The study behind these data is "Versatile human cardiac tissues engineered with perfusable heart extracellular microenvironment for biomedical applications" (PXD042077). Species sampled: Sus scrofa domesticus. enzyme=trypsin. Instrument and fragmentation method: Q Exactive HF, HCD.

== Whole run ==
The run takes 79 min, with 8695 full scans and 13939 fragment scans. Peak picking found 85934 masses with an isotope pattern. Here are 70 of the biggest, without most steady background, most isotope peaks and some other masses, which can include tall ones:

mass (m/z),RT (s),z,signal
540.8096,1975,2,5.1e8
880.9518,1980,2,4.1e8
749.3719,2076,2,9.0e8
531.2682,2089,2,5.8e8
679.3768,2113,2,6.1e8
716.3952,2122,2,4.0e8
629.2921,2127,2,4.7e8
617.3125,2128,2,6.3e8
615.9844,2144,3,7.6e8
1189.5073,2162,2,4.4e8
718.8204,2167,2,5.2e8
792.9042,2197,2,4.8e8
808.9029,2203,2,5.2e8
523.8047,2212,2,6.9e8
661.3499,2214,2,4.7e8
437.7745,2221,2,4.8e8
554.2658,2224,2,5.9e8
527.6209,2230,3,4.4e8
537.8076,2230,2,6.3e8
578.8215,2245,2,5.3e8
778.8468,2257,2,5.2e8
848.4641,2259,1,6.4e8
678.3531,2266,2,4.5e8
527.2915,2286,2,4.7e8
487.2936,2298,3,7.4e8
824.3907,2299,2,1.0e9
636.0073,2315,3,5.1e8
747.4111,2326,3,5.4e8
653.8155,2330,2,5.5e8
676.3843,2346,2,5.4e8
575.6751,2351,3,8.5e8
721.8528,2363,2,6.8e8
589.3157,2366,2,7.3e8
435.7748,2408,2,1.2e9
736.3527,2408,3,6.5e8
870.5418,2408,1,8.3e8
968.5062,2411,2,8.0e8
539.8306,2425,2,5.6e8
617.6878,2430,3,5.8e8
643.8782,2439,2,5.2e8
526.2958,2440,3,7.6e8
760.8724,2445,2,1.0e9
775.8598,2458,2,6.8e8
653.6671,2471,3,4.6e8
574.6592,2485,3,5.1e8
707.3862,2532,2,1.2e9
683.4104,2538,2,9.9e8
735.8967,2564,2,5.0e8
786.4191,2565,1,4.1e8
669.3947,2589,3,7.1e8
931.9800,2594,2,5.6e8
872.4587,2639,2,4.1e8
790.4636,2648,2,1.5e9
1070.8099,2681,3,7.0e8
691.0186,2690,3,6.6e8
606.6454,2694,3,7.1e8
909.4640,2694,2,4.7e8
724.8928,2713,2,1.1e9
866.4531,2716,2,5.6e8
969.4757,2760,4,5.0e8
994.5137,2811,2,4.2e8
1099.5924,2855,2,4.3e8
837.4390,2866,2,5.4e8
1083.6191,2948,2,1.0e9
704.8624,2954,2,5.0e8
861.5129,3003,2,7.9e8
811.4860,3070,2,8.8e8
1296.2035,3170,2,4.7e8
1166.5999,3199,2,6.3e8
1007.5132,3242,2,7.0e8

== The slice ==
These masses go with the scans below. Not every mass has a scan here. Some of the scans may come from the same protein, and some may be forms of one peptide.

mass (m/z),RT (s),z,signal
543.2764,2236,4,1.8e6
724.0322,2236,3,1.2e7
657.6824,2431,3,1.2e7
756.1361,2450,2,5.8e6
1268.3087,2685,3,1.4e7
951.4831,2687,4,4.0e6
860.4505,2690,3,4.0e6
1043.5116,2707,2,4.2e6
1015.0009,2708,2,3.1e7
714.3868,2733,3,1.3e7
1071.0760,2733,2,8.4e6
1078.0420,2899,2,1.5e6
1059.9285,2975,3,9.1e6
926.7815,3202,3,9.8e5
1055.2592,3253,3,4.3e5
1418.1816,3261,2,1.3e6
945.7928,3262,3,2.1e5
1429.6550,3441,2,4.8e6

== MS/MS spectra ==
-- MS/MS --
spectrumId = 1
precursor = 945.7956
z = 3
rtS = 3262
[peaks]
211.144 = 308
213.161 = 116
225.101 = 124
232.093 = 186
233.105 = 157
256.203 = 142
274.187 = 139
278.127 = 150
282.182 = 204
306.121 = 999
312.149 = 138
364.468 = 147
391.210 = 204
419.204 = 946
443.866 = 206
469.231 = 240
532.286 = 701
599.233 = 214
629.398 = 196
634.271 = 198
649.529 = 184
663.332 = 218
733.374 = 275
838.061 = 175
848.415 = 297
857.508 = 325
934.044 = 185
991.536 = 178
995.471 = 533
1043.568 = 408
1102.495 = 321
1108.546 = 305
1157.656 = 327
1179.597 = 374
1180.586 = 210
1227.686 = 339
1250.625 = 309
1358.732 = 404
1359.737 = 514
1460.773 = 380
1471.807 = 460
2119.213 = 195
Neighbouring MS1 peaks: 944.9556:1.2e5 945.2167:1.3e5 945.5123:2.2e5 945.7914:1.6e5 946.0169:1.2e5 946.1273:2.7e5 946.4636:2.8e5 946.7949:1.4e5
Likeliest peptide: [Carbamidomethyl]-SSSLSDPLEEWSPIAAIFDTENLEK
Confidence: very low, 25%
Protein: Desmoplakin (DSP, A0A8D1A3U5), if the peptide is right
Annotated peaks:
733.37  y6+
848.42  y7+
995.47  y8+
1108.55  y9+
1179.60  y10+
1250.63  y11+
1460.77  y13+
232.09  b2+
634.27  b6+
1102.50  b10+
282.18  int PIA
469.23  int PLEE

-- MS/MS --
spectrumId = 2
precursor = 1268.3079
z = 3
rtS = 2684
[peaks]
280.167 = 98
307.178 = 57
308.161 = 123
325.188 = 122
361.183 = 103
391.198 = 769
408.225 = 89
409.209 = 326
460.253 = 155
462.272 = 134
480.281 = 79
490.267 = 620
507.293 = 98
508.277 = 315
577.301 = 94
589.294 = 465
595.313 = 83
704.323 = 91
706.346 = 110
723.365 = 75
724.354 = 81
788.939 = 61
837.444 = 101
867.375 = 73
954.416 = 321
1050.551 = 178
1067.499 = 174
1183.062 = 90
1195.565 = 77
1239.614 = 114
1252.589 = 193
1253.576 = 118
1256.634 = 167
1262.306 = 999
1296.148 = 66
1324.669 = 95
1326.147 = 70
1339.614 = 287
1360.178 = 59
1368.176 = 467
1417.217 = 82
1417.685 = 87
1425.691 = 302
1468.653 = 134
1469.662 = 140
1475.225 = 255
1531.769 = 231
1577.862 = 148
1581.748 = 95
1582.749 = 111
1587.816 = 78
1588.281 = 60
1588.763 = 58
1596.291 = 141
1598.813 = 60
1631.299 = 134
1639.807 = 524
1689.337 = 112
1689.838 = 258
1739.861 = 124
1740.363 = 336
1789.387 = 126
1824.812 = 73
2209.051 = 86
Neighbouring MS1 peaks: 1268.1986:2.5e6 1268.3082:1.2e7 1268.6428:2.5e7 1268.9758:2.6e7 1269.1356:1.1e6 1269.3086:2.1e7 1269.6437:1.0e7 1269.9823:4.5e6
Likeliest peptide: QPVTVSELVDSGILRPSTVNELESGQISYDEVGER
Confidence: high, 99%
Protein: Desmoplakin (DSP, A0A8D1A3U5)
Annotated peaks:
361.18  y3+
460.25  y4+
589.29  y5+
704.32  y6+
867.38  y7+
954.42  y8+
1067.50  y9+
1195.57  y10+
1252.59  y11+
1339.61  y12+
1468.65  y13+
1581.75  y14+
1824.81  y16+
2209.05  y20+
1183.06  y21++
1239.61  y22++
1296.15  y23++
1324.67  y24++
1368.18  y25++
1425.69  y26++
1475.23  y27++
1531.77  y28++
1596.29  y29++
1639.81  y30++
1689.34  y31++
1739.86  y32++
1789.39  y33++
325.19  b3+
1631.30  y30-NH3++
307.18  b3-H2O+
308.16  b3-NH3+
408.23  b4-H2O+
409.21  b4-NH3+
507.29  b5-H2O+
508.28  b5-NH3+
595.31  b6-NH3+
723.37  b7-H2O+
724.35  b7-NH3+
837.44  b8-NH3+
1050.55  b10-H2O+
1577.86  b15-NH3+
788.94  b15-H2O++
1360.18  b26-NH3++
1598.81  b30-H2O++
1262.31  parent-H2O+++
1469.66  y13+ iso1
1582.75  y14+ iso1
1689.84  y31++ iso1
1740.36  y32++ iso1

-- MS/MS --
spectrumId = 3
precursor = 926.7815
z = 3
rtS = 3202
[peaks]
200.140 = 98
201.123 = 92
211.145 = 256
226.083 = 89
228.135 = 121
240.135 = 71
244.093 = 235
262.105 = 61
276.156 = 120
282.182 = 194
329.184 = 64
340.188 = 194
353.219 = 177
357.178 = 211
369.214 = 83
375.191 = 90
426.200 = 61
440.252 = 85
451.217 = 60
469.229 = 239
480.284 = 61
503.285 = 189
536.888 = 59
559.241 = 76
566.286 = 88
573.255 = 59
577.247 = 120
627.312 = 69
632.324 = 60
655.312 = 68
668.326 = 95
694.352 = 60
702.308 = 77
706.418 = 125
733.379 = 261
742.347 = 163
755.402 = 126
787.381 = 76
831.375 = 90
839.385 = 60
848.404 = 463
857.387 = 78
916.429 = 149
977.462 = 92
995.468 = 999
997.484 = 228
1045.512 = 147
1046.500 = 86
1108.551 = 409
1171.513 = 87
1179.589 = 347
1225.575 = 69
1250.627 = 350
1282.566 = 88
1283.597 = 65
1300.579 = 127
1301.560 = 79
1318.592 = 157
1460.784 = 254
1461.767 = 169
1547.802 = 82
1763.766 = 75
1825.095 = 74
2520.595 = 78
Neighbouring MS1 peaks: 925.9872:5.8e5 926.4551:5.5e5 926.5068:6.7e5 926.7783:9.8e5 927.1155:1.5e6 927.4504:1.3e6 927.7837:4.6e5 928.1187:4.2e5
Likeliest peptide: SSSLSDPLEEWSPIAAIFDTENLEK
Confidence: high, 99%
Protein: Desmoplakin (DSP, A0A8D1A3U5)
Annotated peaks:
276.16  y2+
503.29  y4+
632.32  y5+
733.38  y6+
848.40  y7+
995.47  y8+
1108.55  y9+
1179.59  y10+
1250.63  y11+
1460.78  y13+
1547.80  y14+
262.11  b3+
375.19  b4+
577.25  b6+
787.38  b8+
916.43  b9+
1318.59  b12+
831.38  y7-NH3+
977.46  y8-H2O+
244.09  b3-H2O+
357.18  b4-H2O+
559.24  b6-H2O+
1300.58  b12-H2O+
200.14  int NL-CO
201.12  int SL
211.15  int PL
228.14  int NL
282.18  int PIA
340.19  int PLE
353.22  int PIAA
369.21  int SPIA
469.23  int PLEE
655.31  int PLEEW
742.35  int PLEEWS

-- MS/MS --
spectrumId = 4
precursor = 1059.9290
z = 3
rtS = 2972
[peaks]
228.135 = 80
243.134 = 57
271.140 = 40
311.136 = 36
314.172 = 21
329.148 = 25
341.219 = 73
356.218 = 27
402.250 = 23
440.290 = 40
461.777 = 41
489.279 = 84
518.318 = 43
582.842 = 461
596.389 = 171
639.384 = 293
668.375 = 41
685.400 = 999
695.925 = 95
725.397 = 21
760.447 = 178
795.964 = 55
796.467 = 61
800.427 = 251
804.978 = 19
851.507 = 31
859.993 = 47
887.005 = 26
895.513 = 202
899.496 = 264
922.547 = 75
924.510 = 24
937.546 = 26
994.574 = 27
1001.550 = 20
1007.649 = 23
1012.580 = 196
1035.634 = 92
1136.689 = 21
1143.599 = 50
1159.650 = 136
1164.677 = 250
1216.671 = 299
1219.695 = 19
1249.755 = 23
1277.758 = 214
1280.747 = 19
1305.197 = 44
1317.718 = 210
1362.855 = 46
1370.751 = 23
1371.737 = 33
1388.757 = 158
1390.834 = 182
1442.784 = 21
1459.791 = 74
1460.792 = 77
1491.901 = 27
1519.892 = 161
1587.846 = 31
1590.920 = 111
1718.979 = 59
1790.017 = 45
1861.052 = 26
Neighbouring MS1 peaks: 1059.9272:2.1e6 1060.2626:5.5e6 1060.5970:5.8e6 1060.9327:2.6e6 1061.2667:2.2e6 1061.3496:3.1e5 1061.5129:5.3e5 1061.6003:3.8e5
Likeliest peptide: [Carbamidomethyl]-IGLVRPGTALELLEAQAATGFIVDPVSNLR
Confidence: low, 50%
Protein: Desmoplakin (DSP, A0A8D1A3U5), if the peptide is right
Annotated peaks:
402.25  y3+
489.28  y4+
685.40  y6+
800.43  y7+
899.50  y8+
1012.58  y9+
1159.65  y10+
1216.67  y11+
1317.72  y12+
1388.76  y13+
1459.79  y14+
1587.85  y15+
228.14  b2+
341.22  b3+
440.29  b4+
596.39  b5+
851.51  b8+
922.55  b9+
461.78  b9++
1035.63  b10+
518.32  b10++
1164.68  b11+
582.84  b11++
1277.76  b12+
639.38  b12++
1390.83  b13+
695.93  b13++
1519.89  b14+
760.45  b14++
1590.92  b15+
795.96  b15++
1718.98  b16+
859.99  b16++
1790.02  b17+
895.51  b17++
1861.05  b18+
668.38  y6-NH3+
994.57  y9-H2O+
1370.75  y13-H2O+
1371.74  y13-NH3+
887.01  b17-NH3++
1001.55  b20-NH3++
1362.86  a13+
1491.90  a14+
243.13  int LE
271.14  int AQA
311.14  int EAQ-H2O
314.17  int ALE
329.15  int EAQ
356.22  int LEL
796.47  b15++ iso1
1460.79  y14+ iso1

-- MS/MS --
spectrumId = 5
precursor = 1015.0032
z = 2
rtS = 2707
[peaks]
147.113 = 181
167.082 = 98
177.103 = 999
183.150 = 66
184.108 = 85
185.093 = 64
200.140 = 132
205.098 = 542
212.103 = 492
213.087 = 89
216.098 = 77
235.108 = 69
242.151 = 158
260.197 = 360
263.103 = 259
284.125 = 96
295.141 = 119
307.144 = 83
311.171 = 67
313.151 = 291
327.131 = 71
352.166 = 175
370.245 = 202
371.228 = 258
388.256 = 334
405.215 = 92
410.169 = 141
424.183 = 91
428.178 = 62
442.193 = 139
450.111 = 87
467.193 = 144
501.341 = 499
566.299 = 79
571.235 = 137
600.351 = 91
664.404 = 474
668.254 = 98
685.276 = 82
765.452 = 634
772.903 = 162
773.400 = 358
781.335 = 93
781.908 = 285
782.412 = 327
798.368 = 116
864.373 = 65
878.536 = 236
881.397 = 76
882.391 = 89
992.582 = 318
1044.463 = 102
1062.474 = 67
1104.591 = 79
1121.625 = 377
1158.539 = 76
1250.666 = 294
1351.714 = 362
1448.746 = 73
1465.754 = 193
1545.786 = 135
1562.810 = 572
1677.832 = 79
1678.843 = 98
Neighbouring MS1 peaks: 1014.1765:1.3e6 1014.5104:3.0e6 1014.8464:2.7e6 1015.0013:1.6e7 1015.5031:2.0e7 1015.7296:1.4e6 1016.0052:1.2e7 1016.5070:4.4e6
Likeliest peptide: GFFDPNTEENLTYLQLK
Confidence: high, 99%
Protein: Desmoplakin (DSP, A0A8D1A3U5)
Annotated peaks:
147.11  y1+
260.20  y2+
388.26  y3+
501.34  y4+
664.40  y5+
765.45  y6+
878.54  y7+
992.58  y8+
1121.63  y9+
1250.67  y10+
1351.71  y11+
1465.75  y12+
1562.81  y13+
781.91  y13++
1677.83  y14+
205.10  b2+
352.17  b3+
467.19  b4+
370.25  y3-H2O+
371.23  y3-NH3+
1104.59  y9-NH3+
1545.79  y13-NH3+
772.90  y13-H2O++
773.40  y13-NH3++
177.10  a2+
184.11  int PN-CO
185.09  int DP-CO
212.10  int PN
213.09  int DP
216.10  int NT
235.11  int FD-CO
242.15  int LQ
263.10  int FD
295.14  int PNT-H2O
313.15  int PNT
327.13  int DPN
405.22  int YLQ
410.17  int FFD
428.18  int DPNT
442.19  int PNTE
571.24  int PNTEE
685.28  int PNTEEN
782.41  y13++ iso1
1678.84  y14+ iso1

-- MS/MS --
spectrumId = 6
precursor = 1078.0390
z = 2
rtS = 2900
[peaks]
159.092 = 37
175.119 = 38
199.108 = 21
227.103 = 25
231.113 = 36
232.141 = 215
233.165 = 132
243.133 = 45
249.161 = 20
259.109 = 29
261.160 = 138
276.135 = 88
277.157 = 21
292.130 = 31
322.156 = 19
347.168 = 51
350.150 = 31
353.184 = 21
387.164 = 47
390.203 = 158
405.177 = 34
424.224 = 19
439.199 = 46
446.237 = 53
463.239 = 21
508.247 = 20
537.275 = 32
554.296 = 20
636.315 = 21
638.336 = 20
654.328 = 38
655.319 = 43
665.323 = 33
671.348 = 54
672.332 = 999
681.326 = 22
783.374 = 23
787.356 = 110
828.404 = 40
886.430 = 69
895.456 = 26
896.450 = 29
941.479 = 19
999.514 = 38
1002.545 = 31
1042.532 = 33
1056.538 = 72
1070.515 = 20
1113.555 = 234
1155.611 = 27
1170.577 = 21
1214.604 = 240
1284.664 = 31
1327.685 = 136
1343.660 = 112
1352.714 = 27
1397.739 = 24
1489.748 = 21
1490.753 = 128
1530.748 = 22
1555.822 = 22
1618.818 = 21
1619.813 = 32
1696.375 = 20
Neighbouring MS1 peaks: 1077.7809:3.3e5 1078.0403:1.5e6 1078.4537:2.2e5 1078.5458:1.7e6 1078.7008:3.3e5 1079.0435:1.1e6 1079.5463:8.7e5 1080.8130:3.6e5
Likeliest peptide: FLEFQYLTGGLVDPEVN[Deamidated]GR
Confidence: high, 99%
Protein: Desmoplakin (DSP, A0A8D1A3U5)
Annotated peaks:
175.12  y1+
232.14  y2+
347.17  y3+
446.24  y4+
672.33  y6+
787.36  y7+
886.43  y8+
999.51  y9+
1056.54  y10+
1113.56  y11+
1214.60  y12+
1327.69  y13+
1490.75  y14+
1618.82  y15+
261.16  b2+
390.20  b3+
537.28  b4+
941.48  b7+
1042.53  b8+
654.33  y6-H2O+
233.17  a2+
199.11  int PE-CO
227.10  int PE
243.13  int LE
249.16  int YL-CO
276.14  int FQ
277.16  int YL
292.13  int QY
405.18  int EFQ
439.20  int FQY
1619.81  y15+ iso1

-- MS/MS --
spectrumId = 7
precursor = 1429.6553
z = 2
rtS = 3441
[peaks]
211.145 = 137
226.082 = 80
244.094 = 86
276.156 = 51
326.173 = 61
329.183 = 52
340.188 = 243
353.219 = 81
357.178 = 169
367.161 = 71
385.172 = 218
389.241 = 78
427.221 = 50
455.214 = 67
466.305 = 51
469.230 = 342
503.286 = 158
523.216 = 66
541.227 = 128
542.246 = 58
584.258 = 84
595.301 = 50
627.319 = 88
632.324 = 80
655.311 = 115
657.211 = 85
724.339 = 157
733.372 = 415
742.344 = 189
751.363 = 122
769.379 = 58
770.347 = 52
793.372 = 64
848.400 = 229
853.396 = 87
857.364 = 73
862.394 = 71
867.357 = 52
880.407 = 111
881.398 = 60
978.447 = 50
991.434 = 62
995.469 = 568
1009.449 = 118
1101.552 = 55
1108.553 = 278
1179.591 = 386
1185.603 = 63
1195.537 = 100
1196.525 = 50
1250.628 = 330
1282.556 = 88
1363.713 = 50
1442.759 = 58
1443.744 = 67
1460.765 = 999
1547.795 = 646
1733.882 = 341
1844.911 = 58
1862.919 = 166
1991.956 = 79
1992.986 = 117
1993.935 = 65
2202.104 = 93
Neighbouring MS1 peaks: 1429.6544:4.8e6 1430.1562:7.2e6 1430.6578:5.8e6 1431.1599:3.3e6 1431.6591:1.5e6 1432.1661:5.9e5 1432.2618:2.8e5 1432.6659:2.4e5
Likeliest peptide: SSSLS[Phospho]DPLEEWSPIAAIFDTENLEK
Confidence: very low, 35%
Other contenders: SSS[Phospho]LSDPLEEWSPIAAIFDTENLEK - very low, 30%; SS[Phospho]SLSDPLEEWSPIAAIFDTENLEK - very low, 20%; S[Phospho]SSLSDPLEEWSPIAAIFDTENLEK - very low, 10%
Protein: Desmoplakin (DSP, A0A8D1A3U5)
Annotated peaks under the best match:
276.16  y2+
389.24  y3+
503.29  y4+
632.32  y5+
733.37  y6+
848.40  y7+
995.47  y8+
1108.55  y9+
1179.59  y10+
1250.63  y11+
1363.71  y12+
1460.77  y13+
1547.80  y14+
1733.88  y15+
1862.92  y16+
1991.96  y17+
2202.10  y19+
1101.55  y19++
657.21  b6+
867.36  b8+
978.45  y8-NH3+
1442.76  y13-H2O+
1443.74  y13-NH3+
1844.91  y16-H2O+
244.09  b3-H2O+
357.18  b4-H2O+
769.38  b8-H3PO4+
211.15  int PL
326.17  int DPL
340.19  int PLE
353.22  int PIAA
455.21  int DPLE
466.31  int PIAAI
469.23  int PLEE
655.31  int PLEEW
742.34  int PLEEWS

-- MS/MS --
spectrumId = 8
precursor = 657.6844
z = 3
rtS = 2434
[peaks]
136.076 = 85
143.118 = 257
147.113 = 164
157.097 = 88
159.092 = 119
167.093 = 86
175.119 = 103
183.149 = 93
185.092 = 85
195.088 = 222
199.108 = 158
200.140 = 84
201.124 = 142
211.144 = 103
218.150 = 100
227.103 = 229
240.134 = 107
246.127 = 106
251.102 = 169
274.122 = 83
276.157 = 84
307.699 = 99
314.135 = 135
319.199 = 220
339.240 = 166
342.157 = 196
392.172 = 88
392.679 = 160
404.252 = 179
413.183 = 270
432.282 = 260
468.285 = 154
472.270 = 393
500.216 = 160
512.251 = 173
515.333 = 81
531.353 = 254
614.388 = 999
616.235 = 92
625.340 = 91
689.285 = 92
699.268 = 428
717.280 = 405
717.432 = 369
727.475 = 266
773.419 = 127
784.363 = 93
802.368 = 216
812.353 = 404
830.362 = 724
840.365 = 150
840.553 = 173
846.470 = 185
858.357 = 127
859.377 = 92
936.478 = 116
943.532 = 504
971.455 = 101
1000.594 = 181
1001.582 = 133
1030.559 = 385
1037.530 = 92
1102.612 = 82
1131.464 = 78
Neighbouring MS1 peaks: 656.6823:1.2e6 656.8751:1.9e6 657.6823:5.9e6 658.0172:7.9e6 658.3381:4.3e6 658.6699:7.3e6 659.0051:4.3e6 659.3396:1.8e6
Likeliest peptide: C[Pyro-carbamidomethyl]IKDEATGLC[Carbamidomethyl]LLPLKEK
Confidence: medium, 70%
Protein: Desmoplakin (DSP, A0A8D1A3U5), if the peptide is right
Annotated peaks:
147.11  y1+
276.16  y2+
404.25  y3+
614.39  y5+
307.70  y5++
727.48  y6+
840.55  y7+
1000.59  y8+
500.22  b4+
858.36  b8+
971.46  b9+
1131.46  b10+
392.17  b7-H2O++
840.37  b8-H2O+
339.24  int PLK
468.29  int PLKE

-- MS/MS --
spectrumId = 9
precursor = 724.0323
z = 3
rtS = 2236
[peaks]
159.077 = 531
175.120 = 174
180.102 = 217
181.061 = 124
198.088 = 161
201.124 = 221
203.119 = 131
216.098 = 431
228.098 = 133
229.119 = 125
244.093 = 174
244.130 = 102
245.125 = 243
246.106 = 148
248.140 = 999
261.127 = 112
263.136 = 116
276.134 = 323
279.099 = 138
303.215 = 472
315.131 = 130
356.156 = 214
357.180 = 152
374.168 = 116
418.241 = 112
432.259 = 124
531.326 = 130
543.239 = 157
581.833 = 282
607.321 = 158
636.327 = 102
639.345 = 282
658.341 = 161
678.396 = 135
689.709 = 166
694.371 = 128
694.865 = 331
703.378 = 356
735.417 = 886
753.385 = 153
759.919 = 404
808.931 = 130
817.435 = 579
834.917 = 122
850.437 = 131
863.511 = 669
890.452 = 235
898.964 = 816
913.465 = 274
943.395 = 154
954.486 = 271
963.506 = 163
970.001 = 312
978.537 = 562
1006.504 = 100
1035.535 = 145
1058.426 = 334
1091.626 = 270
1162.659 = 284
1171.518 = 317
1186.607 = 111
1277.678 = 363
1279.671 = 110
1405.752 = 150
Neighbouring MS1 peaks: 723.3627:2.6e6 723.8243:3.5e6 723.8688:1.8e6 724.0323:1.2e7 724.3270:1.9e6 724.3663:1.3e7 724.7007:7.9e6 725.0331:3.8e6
Likeliest peptide: TGSQYDIQDAIDKGFIDRK
Confidence: high, 99%
Protein: Desmoplakin (DSP, A0A8D1A3U5)
Annotated peaks:
303.22  y2+
418.24  y3+
531.33  y4+
678.40  y5+
735.42  y6+
863.51  y7+
432.26  y7++
978.54  y8+
1091.63  y9+
1162.66  y10+
581.83  y10++
1277.68  y11+
639.35  y11++
1405.75  y12+
703.38  y12++
759.92  y13++
817.44  y14++
898.96  y15++
1006.50  y17++
159.08  b2+
246.11  b3+
374.17  b4+
694.37  y12-H2O++
694.87  y12-NH3++
890.45  y15-NH3++
954.49  y16-NH3++
228.10  b3-H2O+
356.16  b4-H2O+
198.09  int SQ-H2O
201.12  int DI-CO
216.10  int SQ
229.12  int DI
244.09  int QD
244.13  int DK
279.10  int YD
315.13  int QDA
357.18  int DIQ

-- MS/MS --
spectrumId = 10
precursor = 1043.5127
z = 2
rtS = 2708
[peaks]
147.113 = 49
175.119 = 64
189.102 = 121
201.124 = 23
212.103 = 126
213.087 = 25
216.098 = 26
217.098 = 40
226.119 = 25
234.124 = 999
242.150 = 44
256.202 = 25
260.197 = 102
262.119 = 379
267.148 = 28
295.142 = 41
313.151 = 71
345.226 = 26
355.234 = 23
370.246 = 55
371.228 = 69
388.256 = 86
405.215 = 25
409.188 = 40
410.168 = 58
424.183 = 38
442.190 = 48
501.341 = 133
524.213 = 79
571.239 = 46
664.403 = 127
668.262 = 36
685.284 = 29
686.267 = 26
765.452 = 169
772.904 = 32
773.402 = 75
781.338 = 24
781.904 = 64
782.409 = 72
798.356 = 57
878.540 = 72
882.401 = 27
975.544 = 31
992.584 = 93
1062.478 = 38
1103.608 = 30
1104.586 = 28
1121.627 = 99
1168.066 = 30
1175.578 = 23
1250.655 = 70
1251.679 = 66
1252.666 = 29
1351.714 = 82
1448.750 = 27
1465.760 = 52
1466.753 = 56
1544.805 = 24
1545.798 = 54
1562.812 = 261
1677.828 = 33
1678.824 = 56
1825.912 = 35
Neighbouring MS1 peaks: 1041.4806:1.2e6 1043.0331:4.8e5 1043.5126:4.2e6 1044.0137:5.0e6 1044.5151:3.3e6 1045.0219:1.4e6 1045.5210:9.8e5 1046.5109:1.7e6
Compared with scan 5, this peptide measures about 57.02 Da heavier. The peaks in common include that scan's y8+, y9+, y10+, y11+, y12+, y13+, y13++ and y14+. Shifted by that mass: scan 5's b2+ to 262.12, b3+ to 409.19, b4+ to 524.21.
Likeliest peptide: [Carbamidomethyl]-GFFDPNTEENLTYLQLK
Confidence: medium, 70%
Protein: Desmoplakin (DSP, A0A8D1A3U5), if the peptide is right
Annotated peaks:
147.11  y1+
260.20  y2+
388.26  y3+
501.34  y4+
664.40  y5+
765.45  y6+
878.54  y7+
992.58  y8+
1121.63  y9+
1250.66  y10+
1351.71  y11+
1465.76  y12+
1562.81  y13+
781.90  y13++
1677.83  y14+
262.12  b2+
409.19  b3+
524.21  b4+
370.25  y3-H2O+
371.23  y3-NH3+
975.54  y8-NH3+
1103.61  y9-H2O+
1104.59  y9-NH3+
1544.81  y13-H2O+
1545.80  y13-NH3+
772.90  y13-H2O++
773.40  y13-NH3++
234.12  a2+
212.10  int PN
213.09  int DP
216.10  int NT
242.15  int LQ
295.14  int PNT-H2O
313.15  int PNT
355.23  int LQL
405.22  int YLQ
410.17  int FFD
571.24  int PNTEE
685.28  int PNTEEN
782.41  y13++ iso1
1466.75  y12+ iso1
1678.82  y14+ iso1

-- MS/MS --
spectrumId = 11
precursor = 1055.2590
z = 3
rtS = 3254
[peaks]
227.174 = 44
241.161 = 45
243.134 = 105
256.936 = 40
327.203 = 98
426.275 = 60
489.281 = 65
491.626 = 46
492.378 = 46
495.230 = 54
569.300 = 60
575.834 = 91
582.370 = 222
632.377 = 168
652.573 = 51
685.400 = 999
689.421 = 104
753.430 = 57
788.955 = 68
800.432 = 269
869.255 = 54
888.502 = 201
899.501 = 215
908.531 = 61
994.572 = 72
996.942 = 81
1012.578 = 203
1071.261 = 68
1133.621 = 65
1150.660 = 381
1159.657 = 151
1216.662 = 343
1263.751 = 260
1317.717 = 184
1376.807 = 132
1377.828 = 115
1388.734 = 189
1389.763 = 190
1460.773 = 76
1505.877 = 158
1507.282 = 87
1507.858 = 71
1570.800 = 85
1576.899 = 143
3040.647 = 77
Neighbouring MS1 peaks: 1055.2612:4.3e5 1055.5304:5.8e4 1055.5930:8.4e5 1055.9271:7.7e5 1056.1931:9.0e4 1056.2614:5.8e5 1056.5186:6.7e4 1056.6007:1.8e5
Likeliest peptide: [Carbamyl]-IGLVRPGTALELLEAQAATGFIVDPVSNLR
Confidence: medium, 80%
Protein: Desmoplakin (DSP, A0A8D1A3U5), if the peptide is right
Annotated peaks:
489.28  y4+
685.40  y6+
800.43  y7+
899.50  y8+
1012.58  y9+
1159.66  y10+
1216.66  y11+
1317.72  y12+
1388.73  y13+
327.20  b3+
426.28  b4+
582.37  b5+
908.53  b9+
1150.66  b11+
575.83  b11++
1263.75  b12+
632.38  b12++
1376.81  b13+
1505.88  b14+
753.43  b14++
1576.90  b15+
788.96  b15++
888.50  b17++
994.57  y9-H2O+
1570.80  y15-NH3+
1133.62  b11-NH3+
227.17  int LL
243.13  int LE

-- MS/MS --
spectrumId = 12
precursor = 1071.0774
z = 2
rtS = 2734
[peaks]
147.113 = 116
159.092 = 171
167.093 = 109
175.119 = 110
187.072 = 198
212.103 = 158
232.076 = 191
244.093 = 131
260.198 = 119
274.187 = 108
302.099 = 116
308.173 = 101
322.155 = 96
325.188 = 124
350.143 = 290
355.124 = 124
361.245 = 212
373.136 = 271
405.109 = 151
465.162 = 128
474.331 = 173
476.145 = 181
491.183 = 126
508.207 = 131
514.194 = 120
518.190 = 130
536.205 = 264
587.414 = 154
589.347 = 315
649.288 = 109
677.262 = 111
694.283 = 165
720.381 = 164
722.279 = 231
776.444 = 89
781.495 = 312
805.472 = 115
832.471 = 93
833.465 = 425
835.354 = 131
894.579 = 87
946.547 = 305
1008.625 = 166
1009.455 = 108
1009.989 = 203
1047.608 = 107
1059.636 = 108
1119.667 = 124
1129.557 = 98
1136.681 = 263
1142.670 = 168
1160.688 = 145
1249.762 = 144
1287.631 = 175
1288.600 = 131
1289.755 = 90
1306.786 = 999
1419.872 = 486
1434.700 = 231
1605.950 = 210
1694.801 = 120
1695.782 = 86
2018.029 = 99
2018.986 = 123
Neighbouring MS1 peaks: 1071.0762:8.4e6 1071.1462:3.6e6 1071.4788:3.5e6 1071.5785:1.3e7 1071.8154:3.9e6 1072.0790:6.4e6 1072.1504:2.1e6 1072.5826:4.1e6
Likeliest peptide: ADGEYWLGLQNLH[Carbamidomethyl]LLTLK
Confidence: fairly high, 90%
Protein: Microfibril-associated glycoprotein 4 (A0A8D1KC06)
Annotated peaks:
147.11  y1+
260.20  y2+
361.25  y3+
474.33  y4+
587.41  y5+
781.50  y6+
894.58  y7+
1008.63  y8+
1136.68  y9+
1249.76  y10+
1306.79  y11+
1419.87  y12+
1605.95  y13+
187.07  b2+
244.09  b3+
373.14  b4+
536.21  b5+
722.28  b6+
1289.76  y11-NH3+
355.12  b4-H2O+
518.19  b5-H2O+
508.21  a5+
694.28  a6+
302.10  int DGE
308.17  int LH[Carbamidomethyl]
465.16  int DGEY
159.09  Imm-W

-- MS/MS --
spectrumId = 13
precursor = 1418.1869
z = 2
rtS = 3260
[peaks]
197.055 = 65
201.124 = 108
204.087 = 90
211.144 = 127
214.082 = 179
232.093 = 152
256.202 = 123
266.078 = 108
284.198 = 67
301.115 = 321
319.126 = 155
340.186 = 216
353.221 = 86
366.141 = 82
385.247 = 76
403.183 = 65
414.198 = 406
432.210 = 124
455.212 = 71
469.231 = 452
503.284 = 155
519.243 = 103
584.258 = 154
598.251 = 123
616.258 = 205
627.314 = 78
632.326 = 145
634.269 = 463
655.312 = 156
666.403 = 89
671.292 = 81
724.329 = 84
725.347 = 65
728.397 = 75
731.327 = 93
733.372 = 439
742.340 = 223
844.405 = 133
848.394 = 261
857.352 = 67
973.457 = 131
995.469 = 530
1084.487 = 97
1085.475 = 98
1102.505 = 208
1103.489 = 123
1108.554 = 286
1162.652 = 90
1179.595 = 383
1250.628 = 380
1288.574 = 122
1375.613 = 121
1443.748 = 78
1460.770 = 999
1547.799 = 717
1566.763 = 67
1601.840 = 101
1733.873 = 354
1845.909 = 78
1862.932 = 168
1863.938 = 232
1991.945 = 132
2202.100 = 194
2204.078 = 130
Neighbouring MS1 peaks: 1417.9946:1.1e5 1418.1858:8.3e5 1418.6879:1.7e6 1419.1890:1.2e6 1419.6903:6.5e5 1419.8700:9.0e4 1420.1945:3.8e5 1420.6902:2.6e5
Relative to scan 3, this peptide measures about 57.04 Da heavier. The peaks in common include that scan's y6+, y7+, y8+, y9+, y10+, y11+, y13+ and y14+. Moved by the same mass: that scan's b6+ to 634.27, b8+ to 844.41, b9+ to 973.46, b12+ to 1375.61.
Likeliest peptide: [Carbamidomethyl]-SSSLSDPLEEWSPIAAIFDTENLEK
Confidence: medium, 75%
Protein: Desmoplakin (DSP, A0A8D1A3U5), if the peptide is right
Annotated peaks:
503.28  y4+
632.33  y5+
733.37  y6+
848.39  y7+
995.47  y8+
1108.55  y9+
1179.60  y10+
1250.63  y11+
1460.77  y13+
1547.80  y14+
1733.87  y15+
1862.93  y16+
1991.95  y17+
2202.10  y19+
232.09  b2+
319.13  b3+
432.21  b4+
519.24  b5+
634.27  b6+
731.33  b7+
844.41  b8+
973.46  b9+
1102.51  b10+
1288.57  b11+
1375.61  b12+
1443.75  y13-NH3+
1845.91  y16-NH3+
214.08  b2-H2O+
301.12  b3-H2O+
414.20  b4-H2O+
616.26  b6-H2O+
1084.49  b10-H2O+
201.12  int SL
211.14  int PL
340.19  int PLE
353.22  int PIAA
403.18  int SLSD
455.21  int DPLE
469.23  int PLEE
655.31  int PLEEW
742.34  int PLEEWS
1863.94  y16+ iso1

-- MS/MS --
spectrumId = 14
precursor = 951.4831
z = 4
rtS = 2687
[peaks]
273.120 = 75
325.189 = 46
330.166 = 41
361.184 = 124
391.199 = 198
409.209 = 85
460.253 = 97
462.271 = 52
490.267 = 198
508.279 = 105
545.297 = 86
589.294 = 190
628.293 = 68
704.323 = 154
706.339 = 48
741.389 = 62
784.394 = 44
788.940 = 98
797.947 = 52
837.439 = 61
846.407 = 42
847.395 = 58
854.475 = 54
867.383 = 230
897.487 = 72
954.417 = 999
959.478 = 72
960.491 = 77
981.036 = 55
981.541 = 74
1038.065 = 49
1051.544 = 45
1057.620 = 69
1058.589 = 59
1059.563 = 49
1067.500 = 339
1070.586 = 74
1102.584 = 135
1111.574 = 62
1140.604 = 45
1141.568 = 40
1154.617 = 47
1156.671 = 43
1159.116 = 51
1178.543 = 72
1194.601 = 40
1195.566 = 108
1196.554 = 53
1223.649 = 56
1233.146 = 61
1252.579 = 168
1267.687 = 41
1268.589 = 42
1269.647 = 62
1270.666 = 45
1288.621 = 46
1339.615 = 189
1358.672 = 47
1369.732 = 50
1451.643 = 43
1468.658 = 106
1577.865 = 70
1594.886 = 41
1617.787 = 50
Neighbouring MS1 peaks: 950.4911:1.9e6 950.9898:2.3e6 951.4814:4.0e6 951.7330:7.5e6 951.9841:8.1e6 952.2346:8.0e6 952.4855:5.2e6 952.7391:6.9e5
Same neutral mass as scan 2, in a different charge state and at about the same time. Shared peaks include scan 2's y6+, y7+, y8+, y9+, y10+, y11+, y12+ and y13+.
Likeliest peptide: QPVTVSELVDSGILRPSTVNELESGQISYDEVGER
Confidence: fairly high, 90%
Protein: Desmoplakin (DSP, A0A8D1A3U5)
Annotated peaks:
361.18  y3+
460.25  y4+
589.29  y5+
704.32  y6+
867.38  y7+
954.42  y8+
1067.50  y9+
1195.57  y10+
1252.58  y11+
1339.62  y12+
1468.66  y13+
325.19  b3+
741.39  b7+
854.48  b8+
1594.89  b15+
797.95  b15++
1111.57  b21++
1178.54  y10-NH3+
1451.64  y13-NH3+
847.40  y15-NH3++
409.21  b4-NH3+
508.28  b5-NH3+
837.44  b8-NH3+
1051.54  b10-NH3+
1194.60  b12-H2O+
1577.87  b15-NH3+
788.94  b15-H2O++
981.04  b19-H2O++
981.54  b19-NH3++
1038.07  b20-H2O++
1102.58  b21-H2O++
1159.12  b22-H2O++
1223.65  b23-H2O++
273.12  int SGQ
330.17  int SEL
628.29  int PSTVNE

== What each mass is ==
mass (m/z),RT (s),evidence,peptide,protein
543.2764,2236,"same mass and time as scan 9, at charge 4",TGSQYDIQDAIDKGFIDRK,DSP
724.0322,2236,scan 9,TGSQYDIQDAIDKGFIDRK,DSP
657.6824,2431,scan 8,C[Pyro-carbamidomethyl]IKDEATGLC[Carbamidomethyl]LLPLKEK (uncertain),"DSP, if the peptide is right"
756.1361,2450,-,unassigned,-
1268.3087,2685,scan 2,QPVTVSELVDSGILRPSTVNELESGQISYDEVGER,DSP
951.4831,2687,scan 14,QPVTVSELVDSGILRPSTVNELESGQISYDEVGER,DSP
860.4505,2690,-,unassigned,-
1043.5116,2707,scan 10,[Carbamidomethyl]-GFFDPNTEENLTYLQLK (uncertain),"DSP, if the peptide is right"
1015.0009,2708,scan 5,GFFDPNTEENLTYLQLK,DSP
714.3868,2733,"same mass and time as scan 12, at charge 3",ADGEYWLGLQNLH[Carbamidomethyl]LLTLK,Microfibril-associated glycoprotein 4 (A0A8D1KC06)
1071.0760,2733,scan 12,ADGEYWLGLQNLH[Carbamidomethyl]LLTLK,Microfibril-associated glycoprotein 4 (A0A8D1KC06)
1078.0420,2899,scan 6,FLEFQYLTGGLVDPEVN[Deamidated]GR,DSP
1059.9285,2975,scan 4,[Carbamidomethyl]-IGLVRPGTALELLEAQAATGFIVDPVSNLR (uncertain),"DSP, if the peptide is right"
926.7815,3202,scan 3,SSSLSDPLEEWSPIAAIFDTENLEK,DSP
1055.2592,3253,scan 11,[Carbamyl]-IGLVRPGTALELLEAQAATGFIVDPVSNLR (uncertain),"DSP, if the peptide is right"
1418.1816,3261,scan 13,[Carbamidomethyl]-SSSLSDPLEEWSPIAAIFDTENLEK (uncertain),"DSP, if the peptide is right"
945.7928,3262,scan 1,[Carbamidomethyl]-SSSLSDPLEEWSPIAAIFDTENLEK (only a guess),"DSP, if the peptide is right"
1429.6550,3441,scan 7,SSSLS[Phospho]DPLEEWSPIAAIFDTENLEK (site uncertain),DSP

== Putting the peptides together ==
- Scans 2, 3, 5, 6, 7, 9 and 14: 5 peptides of Desmoplakin (DSP, A0A8D1A3U5). These scans cover residues 2224-2258, 2423-2439, 2533-2551, 2618-2642 and 2738-2756 of its 2883 residues. Scans 1, 4, 8, 10, 11 and 13 may belong here too.